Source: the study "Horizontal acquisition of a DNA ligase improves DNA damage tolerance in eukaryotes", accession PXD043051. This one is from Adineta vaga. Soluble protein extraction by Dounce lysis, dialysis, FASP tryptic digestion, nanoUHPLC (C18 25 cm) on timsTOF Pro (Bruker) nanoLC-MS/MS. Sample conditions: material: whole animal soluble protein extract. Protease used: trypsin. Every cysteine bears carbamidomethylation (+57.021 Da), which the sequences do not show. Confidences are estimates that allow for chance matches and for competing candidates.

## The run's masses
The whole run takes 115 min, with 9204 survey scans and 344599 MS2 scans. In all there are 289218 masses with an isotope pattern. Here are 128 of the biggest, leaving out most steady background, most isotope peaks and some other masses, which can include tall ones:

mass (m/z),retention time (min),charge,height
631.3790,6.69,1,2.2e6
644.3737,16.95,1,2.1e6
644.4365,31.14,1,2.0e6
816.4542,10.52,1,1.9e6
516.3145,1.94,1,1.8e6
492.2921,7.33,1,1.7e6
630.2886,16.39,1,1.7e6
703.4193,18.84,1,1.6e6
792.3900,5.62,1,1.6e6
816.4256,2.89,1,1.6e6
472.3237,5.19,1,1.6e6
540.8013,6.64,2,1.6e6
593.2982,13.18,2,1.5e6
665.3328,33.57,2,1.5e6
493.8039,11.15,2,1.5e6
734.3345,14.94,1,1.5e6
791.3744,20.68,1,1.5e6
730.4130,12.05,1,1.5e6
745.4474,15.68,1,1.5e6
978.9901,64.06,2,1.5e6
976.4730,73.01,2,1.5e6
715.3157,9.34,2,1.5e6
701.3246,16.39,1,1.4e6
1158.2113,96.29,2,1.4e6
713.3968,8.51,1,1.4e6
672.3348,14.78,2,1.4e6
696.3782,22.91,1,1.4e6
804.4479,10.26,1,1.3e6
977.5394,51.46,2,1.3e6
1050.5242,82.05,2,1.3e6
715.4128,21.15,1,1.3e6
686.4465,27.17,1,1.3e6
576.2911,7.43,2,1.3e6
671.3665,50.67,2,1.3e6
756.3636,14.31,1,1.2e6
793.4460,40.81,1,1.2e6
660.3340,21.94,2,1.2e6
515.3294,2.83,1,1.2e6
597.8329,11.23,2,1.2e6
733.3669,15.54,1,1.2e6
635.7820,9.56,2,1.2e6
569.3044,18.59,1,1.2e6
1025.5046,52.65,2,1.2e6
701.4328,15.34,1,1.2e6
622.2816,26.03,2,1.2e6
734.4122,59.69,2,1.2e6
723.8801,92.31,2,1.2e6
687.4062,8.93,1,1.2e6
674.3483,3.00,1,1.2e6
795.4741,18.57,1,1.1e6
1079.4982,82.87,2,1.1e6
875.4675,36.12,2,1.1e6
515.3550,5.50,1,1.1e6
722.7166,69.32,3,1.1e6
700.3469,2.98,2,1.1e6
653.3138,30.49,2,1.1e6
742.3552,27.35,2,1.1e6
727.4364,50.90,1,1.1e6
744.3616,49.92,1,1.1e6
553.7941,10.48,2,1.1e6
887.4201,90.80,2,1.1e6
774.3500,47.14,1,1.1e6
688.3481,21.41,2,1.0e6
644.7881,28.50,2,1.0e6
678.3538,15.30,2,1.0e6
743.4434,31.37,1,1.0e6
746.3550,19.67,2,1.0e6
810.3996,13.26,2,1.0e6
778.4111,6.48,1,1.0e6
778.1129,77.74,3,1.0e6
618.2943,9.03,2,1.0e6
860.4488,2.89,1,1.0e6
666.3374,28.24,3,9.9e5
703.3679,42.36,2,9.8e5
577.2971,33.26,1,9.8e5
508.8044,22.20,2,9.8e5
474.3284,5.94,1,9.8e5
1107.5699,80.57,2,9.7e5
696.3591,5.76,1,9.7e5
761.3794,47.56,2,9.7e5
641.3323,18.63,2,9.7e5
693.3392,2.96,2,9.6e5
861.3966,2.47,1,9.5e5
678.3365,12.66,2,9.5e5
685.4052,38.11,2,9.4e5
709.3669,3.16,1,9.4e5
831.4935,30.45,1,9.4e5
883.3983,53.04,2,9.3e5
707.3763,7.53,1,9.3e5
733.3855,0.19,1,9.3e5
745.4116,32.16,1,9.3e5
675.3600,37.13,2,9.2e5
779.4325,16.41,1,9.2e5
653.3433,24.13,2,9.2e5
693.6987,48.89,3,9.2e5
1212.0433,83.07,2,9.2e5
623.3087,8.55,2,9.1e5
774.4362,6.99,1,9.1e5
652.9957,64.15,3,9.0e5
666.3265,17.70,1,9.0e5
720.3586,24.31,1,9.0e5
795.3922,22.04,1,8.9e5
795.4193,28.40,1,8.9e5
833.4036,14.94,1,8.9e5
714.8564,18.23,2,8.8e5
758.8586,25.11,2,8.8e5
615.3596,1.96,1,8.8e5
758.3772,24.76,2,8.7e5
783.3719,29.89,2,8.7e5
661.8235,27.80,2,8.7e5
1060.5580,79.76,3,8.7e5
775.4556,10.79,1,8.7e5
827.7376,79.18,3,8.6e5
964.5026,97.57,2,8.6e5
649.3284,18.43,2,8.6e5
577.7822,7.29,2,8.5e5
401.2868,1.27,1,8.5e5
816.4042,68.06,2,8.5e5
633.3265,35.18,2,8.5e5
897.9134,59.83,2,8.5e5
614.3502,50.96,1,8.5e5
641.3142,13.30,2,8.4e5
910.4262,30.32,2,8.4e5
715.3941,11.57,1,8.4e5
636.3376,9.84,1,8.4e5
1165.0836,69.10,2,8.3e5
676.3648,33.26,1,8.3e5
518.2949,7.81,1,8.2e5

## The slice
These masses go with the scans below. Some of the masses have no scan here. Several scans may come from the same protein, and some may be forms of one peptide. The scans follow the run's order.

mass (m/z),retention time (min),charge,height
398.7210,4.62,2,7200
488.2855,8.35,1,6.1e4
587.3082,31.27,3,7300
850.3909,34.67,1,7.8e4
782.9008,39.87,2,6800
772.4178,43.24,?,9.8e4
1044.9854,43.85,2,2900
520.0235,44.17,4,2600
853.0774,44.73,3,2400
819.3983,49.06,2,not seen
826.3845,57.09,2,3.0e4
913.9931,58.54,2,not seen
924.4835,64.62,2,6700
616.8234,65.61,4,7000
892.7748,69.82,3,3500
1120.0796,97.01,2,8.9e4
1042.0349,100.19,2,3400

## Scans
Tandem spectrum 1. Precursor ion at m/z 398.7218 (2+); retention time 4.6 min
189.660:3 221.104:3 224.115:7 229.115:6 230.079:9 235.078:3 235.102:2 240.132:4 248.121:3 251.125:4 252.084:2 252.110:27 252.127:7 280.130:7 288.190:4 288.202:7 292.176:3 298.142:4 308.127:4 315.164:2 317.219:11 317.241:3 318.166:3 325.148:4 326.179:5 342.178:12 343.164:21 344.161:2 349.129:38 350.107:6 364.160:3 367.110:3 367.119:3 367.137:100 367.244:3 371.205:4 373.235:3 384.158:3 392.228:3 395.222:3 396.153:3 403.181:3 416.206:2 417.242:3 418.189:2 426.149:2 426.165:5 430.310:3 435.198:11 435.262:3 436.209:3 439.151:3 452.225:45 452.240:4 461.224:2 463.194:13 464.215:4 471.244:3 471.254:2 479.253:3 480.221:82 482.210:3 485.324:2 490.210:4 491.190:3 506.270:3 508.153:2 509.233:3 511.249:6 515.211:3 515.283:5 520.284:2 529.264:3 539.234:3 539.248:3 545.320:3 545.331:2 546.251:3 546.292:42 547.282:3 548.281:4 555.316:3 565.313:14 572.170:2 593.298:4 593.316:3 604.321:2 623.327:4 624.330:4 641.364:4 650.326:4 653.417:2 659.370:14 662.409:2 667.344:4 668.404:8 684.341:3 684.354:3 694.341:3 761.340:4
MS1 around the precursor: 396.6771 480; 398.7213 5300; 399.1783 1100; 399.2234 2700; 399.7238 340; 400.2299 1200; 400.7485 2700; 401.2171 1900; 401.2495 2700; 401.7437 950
Peak labels: 367.137 (b3), 480.221 (b4), 452.225 (a4), 349.129 (b3-H2O), 252.110 (b2), 343.164 (internal NDL), 659.370 (y6), 565.313 (a5), 463.194 (b4-NH3), 317.219 (y3), 230.079 (internal ND), 224.115 (a2), 350.107 (b3-NH3), 650.326 (b6), 593.298 (b5), 641.364 (y6-H2O), 430.310 (y4), 545.331 (y5)
Best match: HNDLIGK (0.80); else something unlisted (0.20)

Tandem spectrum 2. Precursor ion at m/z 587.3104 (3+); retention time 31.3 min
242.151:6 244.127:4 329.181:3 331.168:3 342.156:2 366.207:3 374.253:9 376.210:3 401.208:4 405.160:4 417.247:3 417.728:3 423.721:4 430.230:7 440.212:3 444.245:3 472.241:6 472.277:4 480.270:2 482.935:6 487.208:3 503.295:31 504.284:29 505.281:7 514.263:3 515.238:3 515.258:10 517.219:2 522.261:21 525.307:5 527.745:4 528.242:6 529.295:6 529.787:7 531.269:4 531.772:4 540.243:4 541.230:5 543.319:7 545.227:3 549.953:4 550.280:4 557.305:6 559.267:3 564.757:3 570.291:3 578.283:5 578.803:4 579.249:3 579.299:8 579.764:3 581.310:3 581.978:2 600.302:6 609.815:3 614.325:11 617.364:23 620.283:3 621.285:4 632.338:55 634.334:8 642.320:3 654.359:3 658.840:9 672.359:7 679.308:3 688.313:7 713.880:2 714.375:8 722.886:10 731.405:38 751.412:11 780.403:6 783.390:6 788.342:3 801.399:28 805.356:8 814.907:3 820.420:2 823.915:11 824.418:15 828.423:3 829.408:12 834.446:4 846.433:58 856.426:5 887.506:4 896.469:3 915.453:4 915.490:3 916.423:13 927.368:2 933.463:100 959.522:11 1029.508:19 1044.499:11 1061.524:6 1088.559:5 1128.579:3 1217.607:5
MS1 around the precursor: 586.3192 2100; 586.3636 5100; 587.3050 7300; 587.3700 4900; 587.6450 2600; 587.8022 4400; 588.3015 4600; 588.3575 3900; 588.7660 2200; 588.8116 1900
Peak labels: 846.433 (y7), 632.338 (y5), 731.405 (y6), 503.295 (y4), 801.399 (b7), 1029.508 (b9), 824.418 (y14^2+ isotope), 829.408 (y7-NH3), 959.522 (y8), 823.915 (y14^2+), 614.325 (y5-H2O), 515.258 (b9^2+), 722.886 (y12^2+), 658.840 (y11^2+), 374.253 (y3), 714.375 (y6-NH3), 672.359 (b6), 543.319 (b5), 430.230 (internal SDKV), 600.302 (y10-H2O^2+), 783.390 (b7-H2O), 780.403 (y13^2+), 472.241 (internal DKVE), 1088.559 (y9), 1217.607 (y10), 525.307 (b5-H2O), 401.208 (b7^2+), 423.721 (y7^2+), 814.907 (y14-H2O^2+), 329.181 (internal EAK), 828.423 (y7-H2O), 1128.579 (b10), 444.245 (b4), 487.208 (internal EELD), 581.310 (p-H2O^3+), 366.207 (y6^2+), 896.469 (b8-H2O), 480.270 (y8^2+), 713.880 (y12-H2O^2+)
Best match: LSDKVEELDVEEAKR (0.99)

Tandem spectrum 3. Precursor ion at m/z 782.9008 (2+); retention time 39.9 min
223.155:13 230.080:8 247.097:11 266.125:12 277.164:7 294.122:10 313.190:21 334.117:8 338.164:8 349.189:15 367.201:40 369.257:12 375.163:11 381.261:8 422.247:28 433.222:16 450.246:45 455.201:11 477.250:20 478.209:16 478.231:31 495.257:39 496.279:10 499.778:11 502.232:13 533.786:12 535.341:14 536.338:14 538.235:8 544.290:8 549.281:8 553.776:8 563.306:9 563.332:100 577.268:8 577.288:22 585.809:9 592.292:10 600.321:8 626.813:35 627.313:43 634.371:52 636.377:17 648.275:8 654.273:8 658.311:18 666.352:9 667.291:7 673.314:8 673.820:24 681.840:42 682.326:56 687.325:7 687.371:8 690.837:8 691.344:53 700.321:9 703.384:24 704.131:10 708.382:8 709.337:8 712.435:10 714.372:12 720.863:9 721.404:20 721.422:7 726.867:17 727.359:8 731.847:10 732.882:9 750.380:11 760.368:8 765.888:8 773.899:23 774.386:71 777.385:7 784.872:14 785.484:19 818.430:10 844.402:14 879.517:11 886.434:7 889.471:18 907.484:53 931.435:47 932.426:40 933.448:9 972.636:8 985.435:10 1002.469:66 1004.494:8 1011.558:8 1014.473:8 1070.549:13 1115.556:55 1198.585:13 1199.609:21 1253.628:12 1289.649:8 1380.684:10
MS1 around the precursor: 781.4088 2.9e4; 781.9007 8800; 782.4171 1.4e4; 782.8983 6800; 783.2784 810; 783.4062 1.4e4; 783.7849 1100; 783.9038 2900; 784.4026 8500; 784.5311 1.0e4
Peak labels: 563.332 (b5), 774.386 (p-NH3^2+), 1002.469 (y8), 682.326 (y11-NH3^2+), 1115.556 (y9), 907.484 (b8), 634.371 (b6), 931.435 (y7), 450.246 (b4), 627.313 (y10^2+ isotope), 681.840 (y11-H2O^2+), 367.201 (y3), 495.257 (y4), 626.813 (y10^2+), 478.231 (y4-NH3), 703.384 (b7-H2O), 773.899 (p-H2O^2+), 313.190 (b3), 477.250 (y4-H2O), 721.404 (b7), 658.311 (y5), 889.471 (b8-H2O), 478.209 (internal WYQ), 433.222 (b4-NH3), 349.189 (y3-H2O), 844.402 (y6), 535.341 (a5), 1198.585 (b10), 1070.549 (b9), 266.125 (internal QH), 1380.684 (y11), 985.435 (y8-NH3), 690.837 (y11^2+), 549.281 (y9-H2O^2+)
Best match: LAQHLASWYQYGK (0.99)

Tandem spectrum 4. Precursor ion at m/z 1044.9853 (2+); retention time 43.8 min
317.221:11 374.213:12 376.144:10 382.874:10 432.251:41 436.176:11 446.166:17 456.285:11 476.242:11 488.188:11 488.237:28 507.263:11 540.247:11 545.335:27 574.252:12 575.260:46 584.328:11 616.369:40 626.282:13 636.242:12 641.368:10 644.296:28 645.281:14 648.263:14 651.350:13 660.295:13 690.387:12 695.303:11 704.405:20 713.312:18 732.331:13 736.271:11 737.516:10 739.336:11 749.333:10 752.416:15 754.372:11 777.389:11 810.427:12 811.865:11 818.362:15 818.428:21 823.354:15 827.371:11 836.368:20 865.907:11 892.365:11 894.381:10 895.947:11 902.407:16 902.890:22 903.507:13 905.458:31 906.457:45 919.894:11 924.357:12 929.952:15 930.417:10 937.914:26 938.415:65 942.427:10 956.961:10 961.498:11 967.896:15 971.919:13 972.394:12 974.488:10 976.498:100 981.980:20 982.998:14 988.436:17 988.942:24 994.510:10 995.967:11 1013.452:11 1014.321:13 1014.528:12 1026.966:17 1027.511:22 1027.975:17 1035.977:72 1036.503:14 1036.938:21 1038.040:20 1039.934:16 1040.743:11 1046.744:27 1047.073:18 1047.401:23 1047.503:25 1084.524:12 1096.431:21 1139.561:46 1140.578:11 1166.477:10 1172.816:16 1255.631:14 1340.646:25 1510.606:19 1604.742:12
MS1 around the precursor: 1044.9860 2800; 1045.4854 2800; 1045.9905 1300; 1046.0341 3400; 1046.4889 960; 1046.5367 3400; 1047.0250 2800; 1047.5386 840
Peak labels: 976.498 (y10), 1035.977 (p-H2O^2+), 575.260 (b6), 1139.561 (y11), 432.251 (y4), 616.369 (y6), 905.458 (y9), 488.237 (b5), 644.296 (b7-H2O), 545.335 (y5), 937.914 (y19^2+), 1340.646 (y13), 988.942 (y20^2+ isotope), 818.428 (y8), 1096.431 (b11-NH3), 836.368 (b9), 988.436 (y20^2+), 902.407 (y18^2+), 818.362 (b9-H2O), 317.221 (y3), 1166.477 (b12-H2O), 749.333 (b8)
Best match: ITASDSSSSNYASDSALDAVK (0.99)

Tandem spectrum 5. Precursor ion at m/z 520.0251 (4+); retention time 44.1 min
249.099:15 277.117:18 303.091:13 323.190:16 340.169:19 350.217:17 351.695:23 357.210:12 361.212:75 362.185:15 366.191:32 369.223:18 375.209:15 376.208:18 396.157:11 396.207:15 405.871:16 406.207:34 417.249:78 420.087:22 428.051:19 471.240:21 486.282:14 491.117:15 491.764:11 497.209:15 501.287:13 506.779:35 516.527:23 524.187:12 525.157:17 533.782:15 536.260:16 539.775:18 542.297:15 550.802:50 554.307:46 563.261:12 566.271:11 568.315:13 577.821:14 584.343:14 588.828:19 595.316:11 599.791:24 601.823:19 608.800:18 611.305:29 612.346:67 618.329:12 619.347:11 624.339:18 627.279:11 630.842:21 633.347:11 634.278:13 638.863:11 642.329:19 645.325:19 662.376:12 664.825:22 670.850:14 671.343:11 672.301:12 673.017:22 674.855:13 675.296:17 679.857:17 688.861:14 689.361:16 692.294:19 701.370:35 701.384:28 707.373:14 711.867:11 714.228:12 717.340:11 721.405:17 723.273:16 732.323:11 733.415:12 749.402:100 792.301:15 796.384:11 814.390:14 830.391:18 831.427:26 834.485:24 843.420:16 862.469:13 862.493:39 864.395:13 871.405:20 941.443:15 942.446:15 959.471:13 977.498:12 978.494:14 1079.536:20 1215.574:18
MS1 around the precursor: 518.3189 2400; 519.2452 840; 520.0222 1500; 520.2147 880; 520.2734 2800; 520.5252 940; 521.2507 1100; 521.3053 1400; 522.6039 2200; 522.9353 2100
Peak labels: 749.402 (b7), 417.249 (y3), 612.346 (b6), 550.802 (b10^2+), 554.307 (y4), 862.493 (b8), 701.370 (y5), 599.791 (y9-NH3^2+), 1215.574 (y9), 624.339 (b11^2+), 539.775 (y8^2+), 679.857 (b12-H2O^2+), 689.361 (b12^2+ isotope), 405.871 (y9^3+), 375.209 (b7^2+), 542.297 (b10-NH3^2+), 688.861 (b12^2+), 978.494 (y7 isotope), 959.471 (y7-H2O), 977.498 (y7), 491.764 (b9-NH3^2+), 595.316 (b6-NH3)
Best match: AIRP(ox)TGHLHTFEFHELR (0.60); else AIRPTGH(ox)LHTFEFHELR (0.05); else something unlisted (0.35)
The doubt is over which residue is modified.

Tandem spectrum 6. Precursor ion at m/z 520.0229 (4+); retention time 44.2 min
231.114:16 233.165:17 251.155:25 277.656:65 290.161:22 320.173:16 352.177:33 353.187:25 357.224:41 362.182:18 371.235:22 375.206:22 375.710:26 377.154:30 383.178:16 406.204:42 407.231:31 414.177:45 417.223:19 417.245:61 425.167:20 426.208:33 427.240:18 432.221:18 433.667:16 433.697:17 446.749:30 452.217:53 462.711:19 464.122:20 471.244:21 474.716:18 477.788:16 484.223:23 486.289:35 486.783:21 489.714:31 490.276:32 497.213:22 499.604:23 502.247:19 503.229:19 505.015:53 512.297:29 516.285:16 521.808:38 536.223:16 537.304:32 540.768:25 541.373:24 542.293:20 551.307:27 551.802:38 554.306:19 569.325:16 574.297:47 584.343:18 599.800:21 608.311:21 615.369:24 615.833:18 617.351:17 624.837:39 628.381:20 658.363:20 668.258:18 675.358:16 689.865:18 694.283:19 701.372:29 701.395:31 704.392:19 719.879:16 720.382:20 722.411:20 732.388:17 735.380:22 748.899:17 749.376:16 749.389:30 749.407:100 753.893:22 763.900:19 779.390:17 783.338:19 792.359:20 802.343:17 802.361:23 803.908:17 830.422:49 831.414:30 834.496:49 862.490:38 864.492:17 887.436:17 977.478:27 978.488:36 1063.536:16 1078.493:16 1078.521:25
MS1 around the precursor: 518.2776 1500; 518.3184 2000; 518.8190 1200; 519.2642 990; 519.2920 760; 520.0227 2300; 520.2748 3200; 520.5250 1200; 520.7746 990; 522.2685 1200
Peak labels: none made
Best match: unassigned

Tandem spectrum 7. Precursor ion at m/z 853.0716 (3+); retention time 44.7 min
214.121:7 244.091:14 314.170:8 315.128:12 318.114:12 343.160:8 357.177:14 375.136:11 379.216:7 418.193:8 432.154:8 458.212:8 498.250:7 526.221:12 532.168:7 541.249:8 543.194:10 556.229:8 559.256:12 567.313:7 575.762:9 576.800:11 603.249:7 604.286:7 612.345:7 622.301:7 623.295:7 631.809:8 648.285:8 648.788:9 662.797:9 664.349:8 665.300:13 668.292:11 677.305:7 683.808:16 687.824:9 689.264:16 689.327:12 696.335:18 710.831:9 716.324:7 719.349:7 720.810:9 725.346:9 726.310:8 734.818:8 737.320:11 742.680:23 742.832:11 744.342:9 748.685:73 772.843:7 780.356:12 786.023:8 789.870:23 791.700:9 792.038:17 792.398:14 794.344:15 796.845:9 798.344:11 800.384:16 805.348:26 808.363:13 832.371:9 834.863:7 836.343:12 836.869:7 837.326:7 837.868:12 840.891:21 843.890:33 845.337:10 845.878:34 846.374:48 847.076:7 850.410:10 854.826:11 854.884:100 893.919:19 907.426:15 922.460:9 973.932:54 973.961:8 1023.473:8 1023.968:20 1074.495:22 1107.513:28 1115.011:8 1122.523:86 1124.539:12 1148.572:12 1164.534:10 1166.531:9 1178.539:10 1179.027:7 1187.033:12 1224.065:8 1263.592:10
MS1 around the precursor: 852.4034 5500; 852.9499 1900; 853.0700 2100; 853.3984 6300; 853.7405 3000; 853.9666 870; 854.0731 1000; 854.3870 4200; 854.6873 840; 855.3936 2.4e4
Peak labels: 1122.523 (y19^2+), 748.685 (y19^3+), 973.932 (y16^2+), 893.919 (y15^2+), 792.038 (y20^3+ isotope), 1187.033 (y20^2+), 576.800 (y9^2+), 1178.539 (y20-NH3^2+), 791.700 (y20^3+), 314.170 (b3), 1023.473 (y17^2+), 847.076 (p-H2O^3+)
Best match: IAEPTVCTSCNTAHSFELIHNR (0.75); else something unlisted (0.25)

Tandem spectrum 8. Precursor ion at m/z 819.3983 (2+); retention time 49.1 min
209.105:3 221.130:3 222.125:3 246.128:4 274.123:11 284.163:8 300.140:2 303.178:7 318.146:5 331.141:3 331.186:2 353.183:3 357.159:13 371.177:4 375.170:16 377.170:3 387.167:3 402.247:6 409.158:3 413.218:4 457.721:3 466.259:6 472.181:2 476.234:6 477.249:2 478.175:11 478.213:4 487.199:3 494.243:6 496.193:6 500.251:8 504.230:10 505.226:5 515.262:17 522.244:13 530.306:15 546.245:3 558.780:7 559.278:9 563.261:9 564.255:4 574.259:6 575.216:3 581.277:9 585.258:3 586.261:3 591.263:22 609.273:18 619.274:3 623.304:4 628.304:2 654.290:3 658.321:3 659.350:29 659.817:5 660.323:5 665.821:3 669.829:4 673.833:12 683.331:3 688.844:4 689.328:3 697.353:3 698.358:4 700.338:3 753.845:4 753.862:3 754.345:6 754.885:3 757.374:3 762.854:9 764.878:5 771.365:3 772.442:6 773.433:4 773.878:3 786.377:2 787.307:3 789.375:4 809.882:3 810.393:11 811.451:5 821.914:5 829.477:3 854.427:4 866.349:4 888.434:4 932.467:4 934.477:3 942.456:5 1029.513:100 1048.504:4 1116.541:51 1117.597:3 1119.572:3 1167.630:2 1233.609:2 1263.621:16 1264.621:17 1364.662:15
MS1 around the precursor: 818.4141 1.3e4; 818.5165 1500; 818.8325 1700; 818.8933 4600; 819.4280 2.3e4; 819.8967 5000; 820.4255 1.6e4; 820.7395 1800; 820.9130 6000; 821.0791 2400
Peak labels: 1029.513 (y8), 1116.541 (y9), 659.350 (y5), 591.263 (b5-H2O), 609.273 (b5), 515.262 (y8^2+), 1264.621 (y10 isotope), 375.170 (b3), 1263.621 (y10), 530.306 (y4), 1364.662 (y11), 522.244 (b4), 357.159 (b3-H2O), 673.833 (y11-H2O^2+), 810.393 (p-H2O^2+), 274.123 (b2), 504.230 (b4-H2O), 581.277 (a5), 762.854 (y12^2+), 559.278 (y9^2+ isotope), 558.780 (y9^2+), 303.178 (y2), 402.247 (y3), 494.243 (a4), 754.345 (y12-NH3^2+), 772.442 (y6), 246.128 (a2), 932.467 (y7), 623.304 (y10-H2O^2+), 753.845 (y12-H2O^2+), 371.177 (internal PCI), 866.349 (b7), 409.158 (internal CTF)
Best match: LCTFSPCIEQVQR (0.99)

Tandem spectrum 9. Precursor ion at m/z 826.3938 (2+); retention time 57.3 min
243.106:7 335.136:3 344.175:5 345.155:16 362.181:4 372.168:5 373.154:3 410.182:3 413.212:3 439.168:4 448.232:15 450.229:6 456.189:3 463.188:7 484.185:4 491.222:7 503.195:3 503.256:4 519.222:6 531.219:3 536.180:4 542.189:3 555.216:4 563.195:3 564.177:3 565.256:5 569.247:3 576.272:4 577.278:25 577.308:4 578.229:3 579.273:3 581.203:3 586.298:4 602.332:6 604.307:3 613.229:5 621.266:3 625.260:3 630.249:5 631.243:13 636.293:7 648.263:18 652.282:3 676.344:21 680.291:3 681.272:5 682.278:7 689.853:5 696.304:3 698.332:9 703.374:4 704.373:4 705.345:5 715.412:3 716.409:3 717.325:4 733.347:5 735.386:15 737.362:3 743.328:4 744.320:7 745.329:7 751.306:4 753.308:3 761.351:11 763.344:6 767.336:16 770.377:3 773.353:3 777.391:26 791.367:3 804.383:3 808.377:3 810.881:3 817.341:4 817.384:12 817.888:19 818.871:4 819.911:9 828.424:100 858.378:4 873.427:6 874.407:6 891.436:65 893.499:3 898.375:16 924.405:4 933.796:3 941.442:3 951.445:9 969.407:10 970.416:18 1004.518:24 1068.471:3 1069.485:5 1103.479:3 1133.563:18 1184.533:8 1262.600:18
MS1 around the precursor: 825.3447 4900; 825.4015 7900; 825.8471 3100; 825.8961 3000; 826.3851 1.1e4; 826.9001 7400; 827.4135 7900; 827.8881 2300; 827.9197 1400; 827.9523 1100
Peak labels: 891.436 (y7), 777.391 (y6), 577.278 (y4), 1004.518 (y8), 676.344 (y5), 817.888 (p-NH3^2+), 1262.600 (y10), 1133.563 (y9), 648.263 (b6), 448.232 (y3), 631.243 (b6-NH3), 817.384 (p-H2O^2+), 761.351 (b7), 243.106 (b3), 744.320 (b7-NH3), 491.222 (a5), 874.407 (y7-NH3), 519.222 (b5), 873.427 (y7-H2O), 705.345 (y11^2+), 733.347 (a7), 372.168 (b4-H2O), 630.249 (b6-H2O), 858.378 (b8-NH3), 743.328 (b7-H2O), 373.154 (b4-NH3)
Best match: ANGFEQ(deam)INTVECLR (0.99)

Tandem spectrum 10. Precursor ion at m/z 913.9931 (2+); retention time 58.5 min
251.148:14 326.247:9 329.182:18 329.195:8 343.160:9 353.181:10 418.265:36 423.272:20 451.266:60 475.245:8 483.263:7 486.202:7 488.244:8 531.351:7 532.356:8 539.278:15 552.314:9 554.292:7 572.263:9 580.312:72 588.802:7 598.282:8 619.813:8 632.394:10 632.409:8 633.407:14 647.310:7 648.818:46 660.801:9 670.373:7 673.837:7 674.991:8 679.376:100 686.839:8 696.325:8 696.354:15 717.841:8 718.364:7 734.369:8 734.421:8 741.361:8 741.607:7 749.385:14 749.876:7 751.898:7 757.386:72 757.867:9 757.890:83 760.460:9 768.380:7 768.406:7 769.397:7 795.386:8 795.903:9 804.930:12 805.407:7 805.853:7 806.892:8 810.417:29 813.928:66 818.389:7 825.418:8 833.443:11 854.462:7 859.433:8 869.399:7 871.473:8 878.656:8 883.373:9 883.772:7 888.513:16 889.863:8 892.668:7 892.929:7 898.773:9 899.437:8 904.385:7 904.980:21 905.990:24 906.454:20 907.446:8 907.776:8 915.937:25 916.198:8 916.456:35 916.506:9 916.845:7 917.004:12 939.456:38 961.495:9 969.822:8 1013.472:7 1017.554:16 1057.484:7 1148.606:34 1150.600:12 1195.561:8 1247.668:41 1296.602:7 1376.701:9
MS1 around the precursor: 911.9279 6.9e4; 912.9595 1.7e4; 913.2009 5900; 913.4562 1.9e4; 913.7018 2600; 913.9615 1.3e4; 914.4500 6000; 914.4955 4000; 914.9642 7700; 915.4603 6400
Peak labels: 679.376 (b6), 757.890 (y13^2+ isotope), 580.312 (b5), 757.386 (y13^2+), 813.928 (y14^2+), 451.266 (b4), 648.818 (b11^2+), 1247.668 (y11), 939.456 (b8), 418.265 (y4), 1148.606 (y10), 810.417 (b7), 904.980 (p-H2O^2+), 423.272 (a4), 1017.554 (y9), 888.513 (y8), 696.354 (b12-H2O^2+), 251.148 (internal LH), 804.930 (y14-H2O^2+), 632.394 (y6), 552.314 (a5), 760.460 (y7), 1376.701 (y12), 871.473 (y8-NH3), 598.282 (b10^2+), 1195.561 (b10), 531.351 (y5), 1296.602 (b11), 805.407 (b14^2+)
Best match: SILHEVMEQQTLSIAK (0.99)

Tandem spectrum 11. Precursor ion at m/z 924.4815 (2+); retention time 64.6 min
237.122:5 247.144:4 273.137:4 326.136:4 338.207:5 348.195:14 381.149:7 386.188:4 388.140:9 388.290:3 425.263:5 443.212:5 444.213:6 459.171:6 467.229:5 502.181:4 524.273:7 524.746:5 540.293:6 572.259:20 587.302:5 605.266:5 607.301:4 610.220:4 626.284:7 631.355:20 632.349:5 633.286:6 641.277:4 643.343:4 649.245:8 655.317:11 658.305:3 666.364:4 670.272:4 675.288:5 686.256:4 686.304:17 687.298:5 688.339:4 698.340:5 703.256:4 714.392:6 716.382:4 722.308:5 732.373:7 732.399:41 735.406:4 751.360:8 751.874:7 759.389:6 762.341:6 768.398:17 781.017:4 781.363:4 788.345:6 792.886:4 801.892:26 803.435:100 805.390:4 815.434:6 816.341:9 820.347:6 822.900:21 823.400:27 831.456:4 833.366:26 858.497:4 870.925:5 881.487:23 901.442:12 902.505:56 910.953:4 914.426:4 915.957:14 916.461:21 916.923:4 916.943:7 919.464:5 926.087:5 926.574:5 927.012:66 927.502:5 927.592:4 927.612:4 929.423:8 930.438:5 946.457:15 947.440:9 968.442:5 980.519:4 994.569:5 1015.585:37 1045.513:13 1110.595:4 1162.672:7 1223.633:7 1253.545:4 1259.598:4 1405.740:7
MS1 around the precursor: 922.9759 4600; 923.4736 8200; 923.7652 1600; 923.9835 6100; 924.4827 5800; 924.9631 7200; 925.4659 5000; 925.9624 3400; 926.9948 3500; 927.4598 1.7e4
Peak labels: 803.435 (y7), 902.505 (y8), 732.399 (y6), 1015.585 (y9), 823.400 (y14-H2O^2+), 833.366 (b7), 916.461 (p-NH3^2+ isotope), 572.259 (b5), 631.355 (y5), 686.304 (b6), 946.457 (b8), 915.957 (p-NH3^2+), 1045.513 (b9), 816.341 (b7-NH3), 929.423 (b8-NH3), 1162.672 (y10), 1405.740 (y12), 759.389 (y13-NH3^2+), 714.392 (y6-H2O), 443.212 (b4), 502.181 (internal EEEN), 658.305 (a6)
Best match: ALEEENFLVATNQTVR(me) (0.85); else something unlisted (0.15)

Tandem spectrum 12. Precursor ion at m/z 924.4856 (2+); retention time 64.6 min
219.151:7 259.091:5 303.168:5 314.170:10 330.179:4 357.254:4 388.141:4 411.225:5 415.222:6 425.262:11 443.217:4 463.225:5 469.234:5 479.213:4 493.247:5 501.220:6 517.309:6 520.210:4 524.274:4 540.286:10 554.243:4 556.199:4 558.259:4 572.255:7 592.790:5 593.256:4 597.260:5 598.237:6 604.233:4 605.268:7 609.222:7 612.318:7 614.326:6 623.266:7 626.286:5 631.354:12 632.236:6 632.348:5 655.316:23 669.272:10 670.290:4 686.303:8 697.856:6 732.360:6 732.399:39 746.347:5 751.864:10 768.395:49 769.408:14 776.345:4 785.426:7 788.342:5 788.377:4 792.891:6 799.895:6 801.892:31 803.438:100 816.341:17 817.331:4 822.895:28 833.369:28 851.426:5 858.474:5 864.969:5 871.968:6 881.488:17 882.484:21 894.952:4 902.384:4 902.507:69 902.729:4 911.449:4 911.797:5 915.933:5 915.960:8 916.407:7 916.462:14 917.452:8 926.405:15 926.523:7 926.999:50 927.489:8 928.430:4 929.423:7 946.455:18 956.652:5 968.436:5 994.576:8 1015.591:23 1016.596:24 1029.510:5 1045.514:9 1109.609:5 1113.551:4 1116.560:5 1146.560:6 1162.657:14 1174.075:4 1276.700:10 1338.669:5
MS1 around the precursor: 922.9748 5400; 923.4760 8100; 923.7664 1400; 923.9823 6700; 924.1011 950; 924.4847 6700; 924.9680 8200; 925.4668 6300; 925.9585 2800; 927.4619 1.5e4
Same precursor as scan 11 and at about the same time. Recurring here: that scan's b8, b9, y5, y6, y7, y8, y9 and y10.
Peak labels: 803.438 (y7), 902.507 (y8), 732.399 (y6), 833.369 (b7), 1016.596 (y9 isotope), 1015.591 (y9), 946.455 (b8), 816.341 (b7-NH3), 1162.657 (y10), 916.462 (p-NH3^2+ isotope), 631.354 (y5), 669.272 (b6-NH3), 314.170 (b3), 1276.700 (y11), 1045.514 (b9), 915.960 (p-NH3^2+), 686.303 (b6), 572.255 (b5), 785.426 (y7-H2O), 929.423 (b8-NH3), 517.309 (y4), 415.222 (a4), 501.220 (internal LEEE), 614.326 (y5-NH3), 1116.560 (b10), 928.430 (b8-H2O), 443.217 (b4), 554.243 (b5-H2O)
Best match: ALEEENFLVATNQTVR(me) (0.85); else something unlisted (0.15)

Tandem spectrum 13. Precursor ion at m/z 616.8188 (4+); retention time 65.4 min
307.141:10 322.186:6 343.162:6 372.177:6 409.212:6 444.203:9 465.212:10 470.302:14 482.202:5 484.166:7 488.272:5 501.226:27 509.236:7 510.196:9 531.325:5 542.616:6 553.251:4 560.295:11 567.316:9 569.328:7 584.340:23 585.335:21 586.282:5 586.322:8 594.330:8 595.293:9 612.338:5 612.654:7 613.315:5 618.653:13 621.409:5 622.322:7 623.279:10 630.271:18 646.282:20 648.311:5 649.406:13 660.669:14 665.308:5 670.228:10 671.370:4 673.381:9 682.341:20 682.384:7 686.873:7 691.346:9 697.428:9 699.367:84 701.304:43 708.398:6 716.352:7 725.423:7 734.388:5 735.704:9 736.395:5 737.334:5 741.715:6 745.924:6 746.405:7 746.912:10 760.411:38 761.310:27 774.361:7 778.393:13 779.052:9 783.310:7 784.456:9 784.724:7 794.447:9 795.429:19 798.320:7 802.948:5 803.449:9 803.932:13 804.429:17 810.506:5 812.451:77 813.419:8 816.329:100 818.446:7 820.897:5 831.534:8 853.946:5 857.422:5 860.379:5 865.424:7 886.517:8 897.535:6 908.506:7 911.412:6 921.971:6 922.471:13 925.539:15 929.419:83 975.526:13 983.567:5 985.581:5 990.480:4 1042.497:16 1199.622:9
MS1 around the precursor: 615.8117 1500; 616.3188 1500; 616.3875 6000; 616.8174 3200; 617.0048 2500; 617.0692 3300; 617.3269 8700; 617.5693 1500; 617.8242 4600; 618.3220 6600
Peak labels: 761.310 (y6), 646.282 (y5), 660.669 (y16^3+), 922.471 (y15^2+ isotope), 803.449 (b13^2+ isotope), 567.316 (b9^2+), 594.330 (a5), 622.322 (b5), 865.424 (y14^2+), 372.177 (b3), 921.971 (y15^2+), 745.924 (b12^2+), 802.948 (b13^2+), 860.379 (y7)
Best match: LEEIHLLERPFLNVDCAHMK (0.90)

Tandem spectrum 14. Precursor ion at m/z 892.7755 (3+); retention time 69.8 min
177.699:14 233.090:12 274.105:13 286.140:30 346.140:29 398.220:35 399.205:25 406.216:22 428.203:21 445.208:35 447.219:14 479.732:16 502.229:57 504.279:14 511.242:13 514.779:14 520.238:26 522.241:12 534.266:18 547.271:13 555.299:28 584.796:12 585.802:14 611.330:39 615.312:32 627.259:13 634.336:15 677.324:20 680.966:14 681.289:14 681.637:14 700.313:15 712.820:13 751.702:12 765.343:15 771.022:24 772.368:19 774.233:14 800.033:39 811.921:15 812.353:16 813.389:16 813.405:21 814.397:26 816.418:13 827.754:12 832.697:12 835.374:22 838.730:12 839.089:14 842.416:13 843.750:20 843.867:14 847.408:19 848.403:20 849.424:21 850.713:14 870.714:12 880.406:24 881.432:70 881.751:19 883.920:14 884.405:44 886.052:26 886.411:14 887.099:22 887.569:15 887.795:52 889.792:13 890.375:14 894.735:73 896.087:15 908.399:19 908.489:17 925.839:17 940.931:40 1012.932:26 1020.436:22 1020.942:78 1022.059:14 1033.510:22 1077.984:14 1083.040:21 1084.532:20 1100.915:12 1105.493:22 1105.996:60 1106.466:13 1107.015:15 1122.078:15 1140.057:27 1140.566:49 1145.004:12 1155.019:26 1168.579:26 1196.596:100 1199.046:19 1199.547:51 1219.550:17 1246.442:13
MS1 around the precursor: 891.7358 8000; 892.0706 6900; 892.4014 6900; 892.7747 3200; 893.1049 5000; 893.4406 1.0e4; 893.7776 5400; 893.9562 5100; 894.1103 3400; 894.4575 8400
Peak labels: 1196.596 (y21^2+), 1140.566 (y20^2+ isotope), 611.330 (b5), 398.220 (b3), 555.299 (y9^2+), 1140.057 (y20^2+), 887.099 (p-NH3^3+), 1033.510 (y18^2+), 406.216 (y3), 1083.040 (y19^2+), 677.324 (b12^2+), 813.389 (y6), 811.921 (y14^2+)
Best match: FHLNVEEANLEGVDPAKPFYMQK (0.90)

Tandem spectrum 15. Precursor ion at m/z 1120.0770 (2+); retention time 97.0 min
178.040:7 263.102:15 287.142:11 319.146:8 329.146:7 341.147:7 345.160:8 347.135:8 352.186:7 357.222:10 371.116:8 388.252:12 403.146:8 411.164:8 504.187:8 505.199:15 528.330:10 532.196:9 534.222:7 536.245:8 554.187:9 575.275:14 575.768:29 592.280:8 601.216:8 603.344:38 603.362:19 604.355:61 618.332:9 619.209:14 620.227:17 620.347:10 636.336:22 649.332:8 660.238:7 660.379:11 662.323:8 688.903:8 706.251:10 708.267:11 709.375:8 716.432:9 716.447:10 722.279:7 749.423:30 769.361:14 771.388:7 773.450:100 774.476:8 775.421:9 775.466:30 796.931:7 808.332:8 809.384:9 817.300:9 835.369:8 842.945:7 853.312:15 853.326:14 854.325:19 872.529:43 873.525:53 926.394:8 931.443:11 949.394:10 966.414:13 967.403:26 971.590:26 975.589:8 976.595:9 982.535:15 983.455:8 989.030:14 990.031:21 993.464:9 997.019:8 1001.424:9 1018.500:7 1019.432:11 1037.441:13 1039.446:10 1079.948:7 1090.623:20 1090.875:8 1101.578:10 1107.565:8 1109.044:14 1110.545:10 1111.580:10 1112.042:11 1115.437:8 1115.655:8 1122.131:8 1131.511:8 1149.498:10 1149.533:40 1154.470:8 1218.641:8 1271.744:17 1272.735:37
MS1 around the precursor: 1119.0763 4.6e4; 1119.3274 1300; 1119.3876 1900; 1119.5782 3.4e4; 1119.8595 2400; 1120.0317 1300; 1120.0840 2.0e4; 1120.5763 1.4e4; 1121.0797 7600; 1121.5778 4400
Peak labels: 1149.533 (y9), 749.423 (b6), 636.336 (b5), 1090.623 (b9), 263.102 (b2), 989.030 (y16^2+), 575.275 (y9^2+), 1111.580 (p-NH3^2+), 618.332 (b5-H2O), 809.384 (y6), 976.595 (b8 isotope), 975.589 (b8), 1131.511 (y9-H2O), 592.280 (y4-NH3)
Best match: FDLIFLLLDPQDEAYDRR (0.90)
Likely also present: SGETEDSFIADLVVGLGTGQIK [z=2] - 388.252 (y3), 603.344 (y6), 706.251 (b7), 716.432 (y7), 773.450 (y8), 853.326 (b8), 971.590 (y10), 1037.441 (b10)

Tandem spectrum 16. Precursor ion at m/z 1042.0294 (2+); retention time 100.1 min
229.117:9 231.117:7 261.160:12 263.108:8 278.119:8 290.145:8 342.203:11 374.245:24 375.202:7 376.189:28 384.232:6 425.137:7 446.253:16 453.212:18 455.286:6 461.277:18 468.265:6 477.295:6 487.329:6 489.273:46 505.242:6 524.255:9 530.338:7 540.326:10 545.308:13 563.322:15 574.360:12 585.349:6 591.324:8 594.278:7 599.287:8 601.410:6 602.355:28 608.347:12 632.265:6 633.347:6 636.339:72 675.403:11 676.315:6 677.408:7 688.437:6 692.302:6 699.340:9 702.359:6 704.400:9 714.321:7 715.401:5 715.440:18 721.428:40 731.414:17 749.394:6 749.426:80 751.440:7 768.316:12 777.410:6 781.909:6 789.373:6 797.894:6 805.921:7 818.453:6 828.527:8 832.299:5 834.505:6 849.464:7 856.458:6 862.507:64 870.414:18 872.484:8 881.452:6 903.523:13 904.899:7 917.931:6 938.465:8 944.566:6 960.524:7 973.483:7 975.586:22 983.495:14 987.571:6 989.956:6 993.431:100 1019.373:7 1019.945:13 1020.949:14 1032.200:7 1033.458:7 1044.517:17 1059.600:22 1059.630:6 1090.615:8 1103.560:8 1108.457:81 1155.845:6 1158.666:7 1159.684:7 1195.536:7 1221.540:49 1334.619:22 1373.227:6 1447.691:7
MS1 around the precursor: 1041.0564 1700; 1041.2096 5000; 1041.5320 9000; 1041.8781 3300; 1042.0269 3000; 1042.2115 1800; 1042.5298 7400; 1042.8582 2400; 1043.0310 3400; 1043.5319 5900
Against scan 15, this peptide measures about 156.10 Da lighter. Recurring here: scan 15's b5, b6, b8 and b9. Moved by the same mass: scan 15's y9 to 993.431 (y8 here).
Peak labels: 993.431 (y8), 1108.457 (y9), 749.426 (b6), 636.339 (b5), 862.507 (b7), 1221.540 (y10), 489.273 (b4), 721.428 (a6), 376.189 (b3), 374.245 (internal LIF), 1334.619 (y11), 975.586 (b8), 461.277 (a4), 453.212 (y3), 731.414 (b6-H2O), 768.316 (y6), 608.347 (a5), 342.203 (internal DLI), 229.117 (internal DL), 524.255 (y4), 1090.615 (b9), 290.145 (y2), 1447.691 (y12), 789.373 (y13-NH3^2+), 487.329 (internal LIFL), 455.286 (internal LLLD), 797.894 (y13^2+)
Best match: FDLIFLLLDPQDEAYDR (0.99)
Likely also present: LFNAVSSLNCTLRDITTGVGVDILSLGGTK [z=3] - 261.160 (b2), 375.202 (b3), 545.308 (b5), 675.403 (y7), 1059.600 (y11)

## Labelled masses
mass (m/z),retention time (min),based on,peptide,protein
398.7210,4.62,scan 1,HNDLIGK (uncertain),"tRNA (adenine(58)-N(1))-methyltransferase catalytic subunit TRMT61A (A0A814ZJT6), if the peptide is right"
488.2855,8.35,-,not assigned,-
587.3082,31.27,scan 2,LSDKVEELDVEEAKR,DNA replication licensing factor MCM4 (A0A816BXI6)
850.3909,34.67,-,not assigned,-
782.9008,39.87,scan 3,LAQHLASWYQYGK,DNA replication licensing factor MCM4 (A0A816BXI6)
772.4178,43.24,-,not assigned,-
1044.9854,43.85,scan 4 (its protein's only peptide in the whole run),ITASDSSSSNYASDSALDAVK,Fibronectin type-III domain-containing protein (A0A814HI13) (rests on one peptide)
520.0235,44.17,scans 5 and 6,AIRP(ox)TGHLHTFEFHELR (uncertain),"tRNA (adenine(58)-N(1))-methyltransferase catalytic subunit TRMT61A (A0A814ZJT6), if the peptide is right"
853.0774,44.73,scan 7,IAEPTVCTSCNTAHSFELIHNR (uncertain),"DNA replication licensing factor MCM4 (A0A816BXI6), if the peptide is right"
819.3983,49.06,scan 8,LCTFSPCIEQVQR,tRNA (adenine(58)-N(1))-methyltransferase catalytic subunit TRMT61A (A0A814ZJT6)
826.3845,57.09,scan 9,ANGFEQ(deam)INTVECLR,tRNA (adenine(58)-N(1))-methyltransferase catalytic subunit TRMT61A (A0A814ZJT6)
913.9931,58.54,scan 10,SILHEVMEQQTLSIAK,DNA replication licensing factor MCM4 (A0A816BXI6)
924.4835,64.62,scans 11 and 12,ALEEENFLVATNQTVR(me),a variant or close relative of DNA replication licensing factor MCM4 (A0A816BXI6)
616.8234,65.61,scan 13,LEEIHLLERPFLNVDCAHMK,DNA replication licensing factor MCM4 (A0A816BXI6)
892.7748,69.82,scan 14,FHLNVEEANLEGVDPAKPFYMQK,DNA replication licensing factor MCM4 (A0A816BXI6)
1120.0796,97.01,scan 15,FDLIFLLLDPQDEAYDRR,DNA replication licensing factor MCM4 (A0A816BXI6)
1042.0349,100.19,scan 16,FDLIFLLLDPQDEAYDR,DNA replication licensing factor MCM4 (A0A816BXI6)

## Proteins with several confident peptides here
- Scans 2, 3, 10, 11, 12, 13, 14, 15 and 16: 8 peptides of DNA replication licensing factor MCM4 (XAT740_LOCUS49477, A0A816BXI6, Adineta ricciae) or of its close relatives. Scan 7 may belong here too.
- Scans 8 and 9: 2 peptides of tRNA (adenine(58)-N(1))-methyltransferase catalytic subunit TRMT61A (XAT740_LOCUS25933, A0A814ZJT6, Adineta ricciae). These scans cover residues 196-208 and 215-228 of its 331 residues. Scans 1 and 5 may belong here too.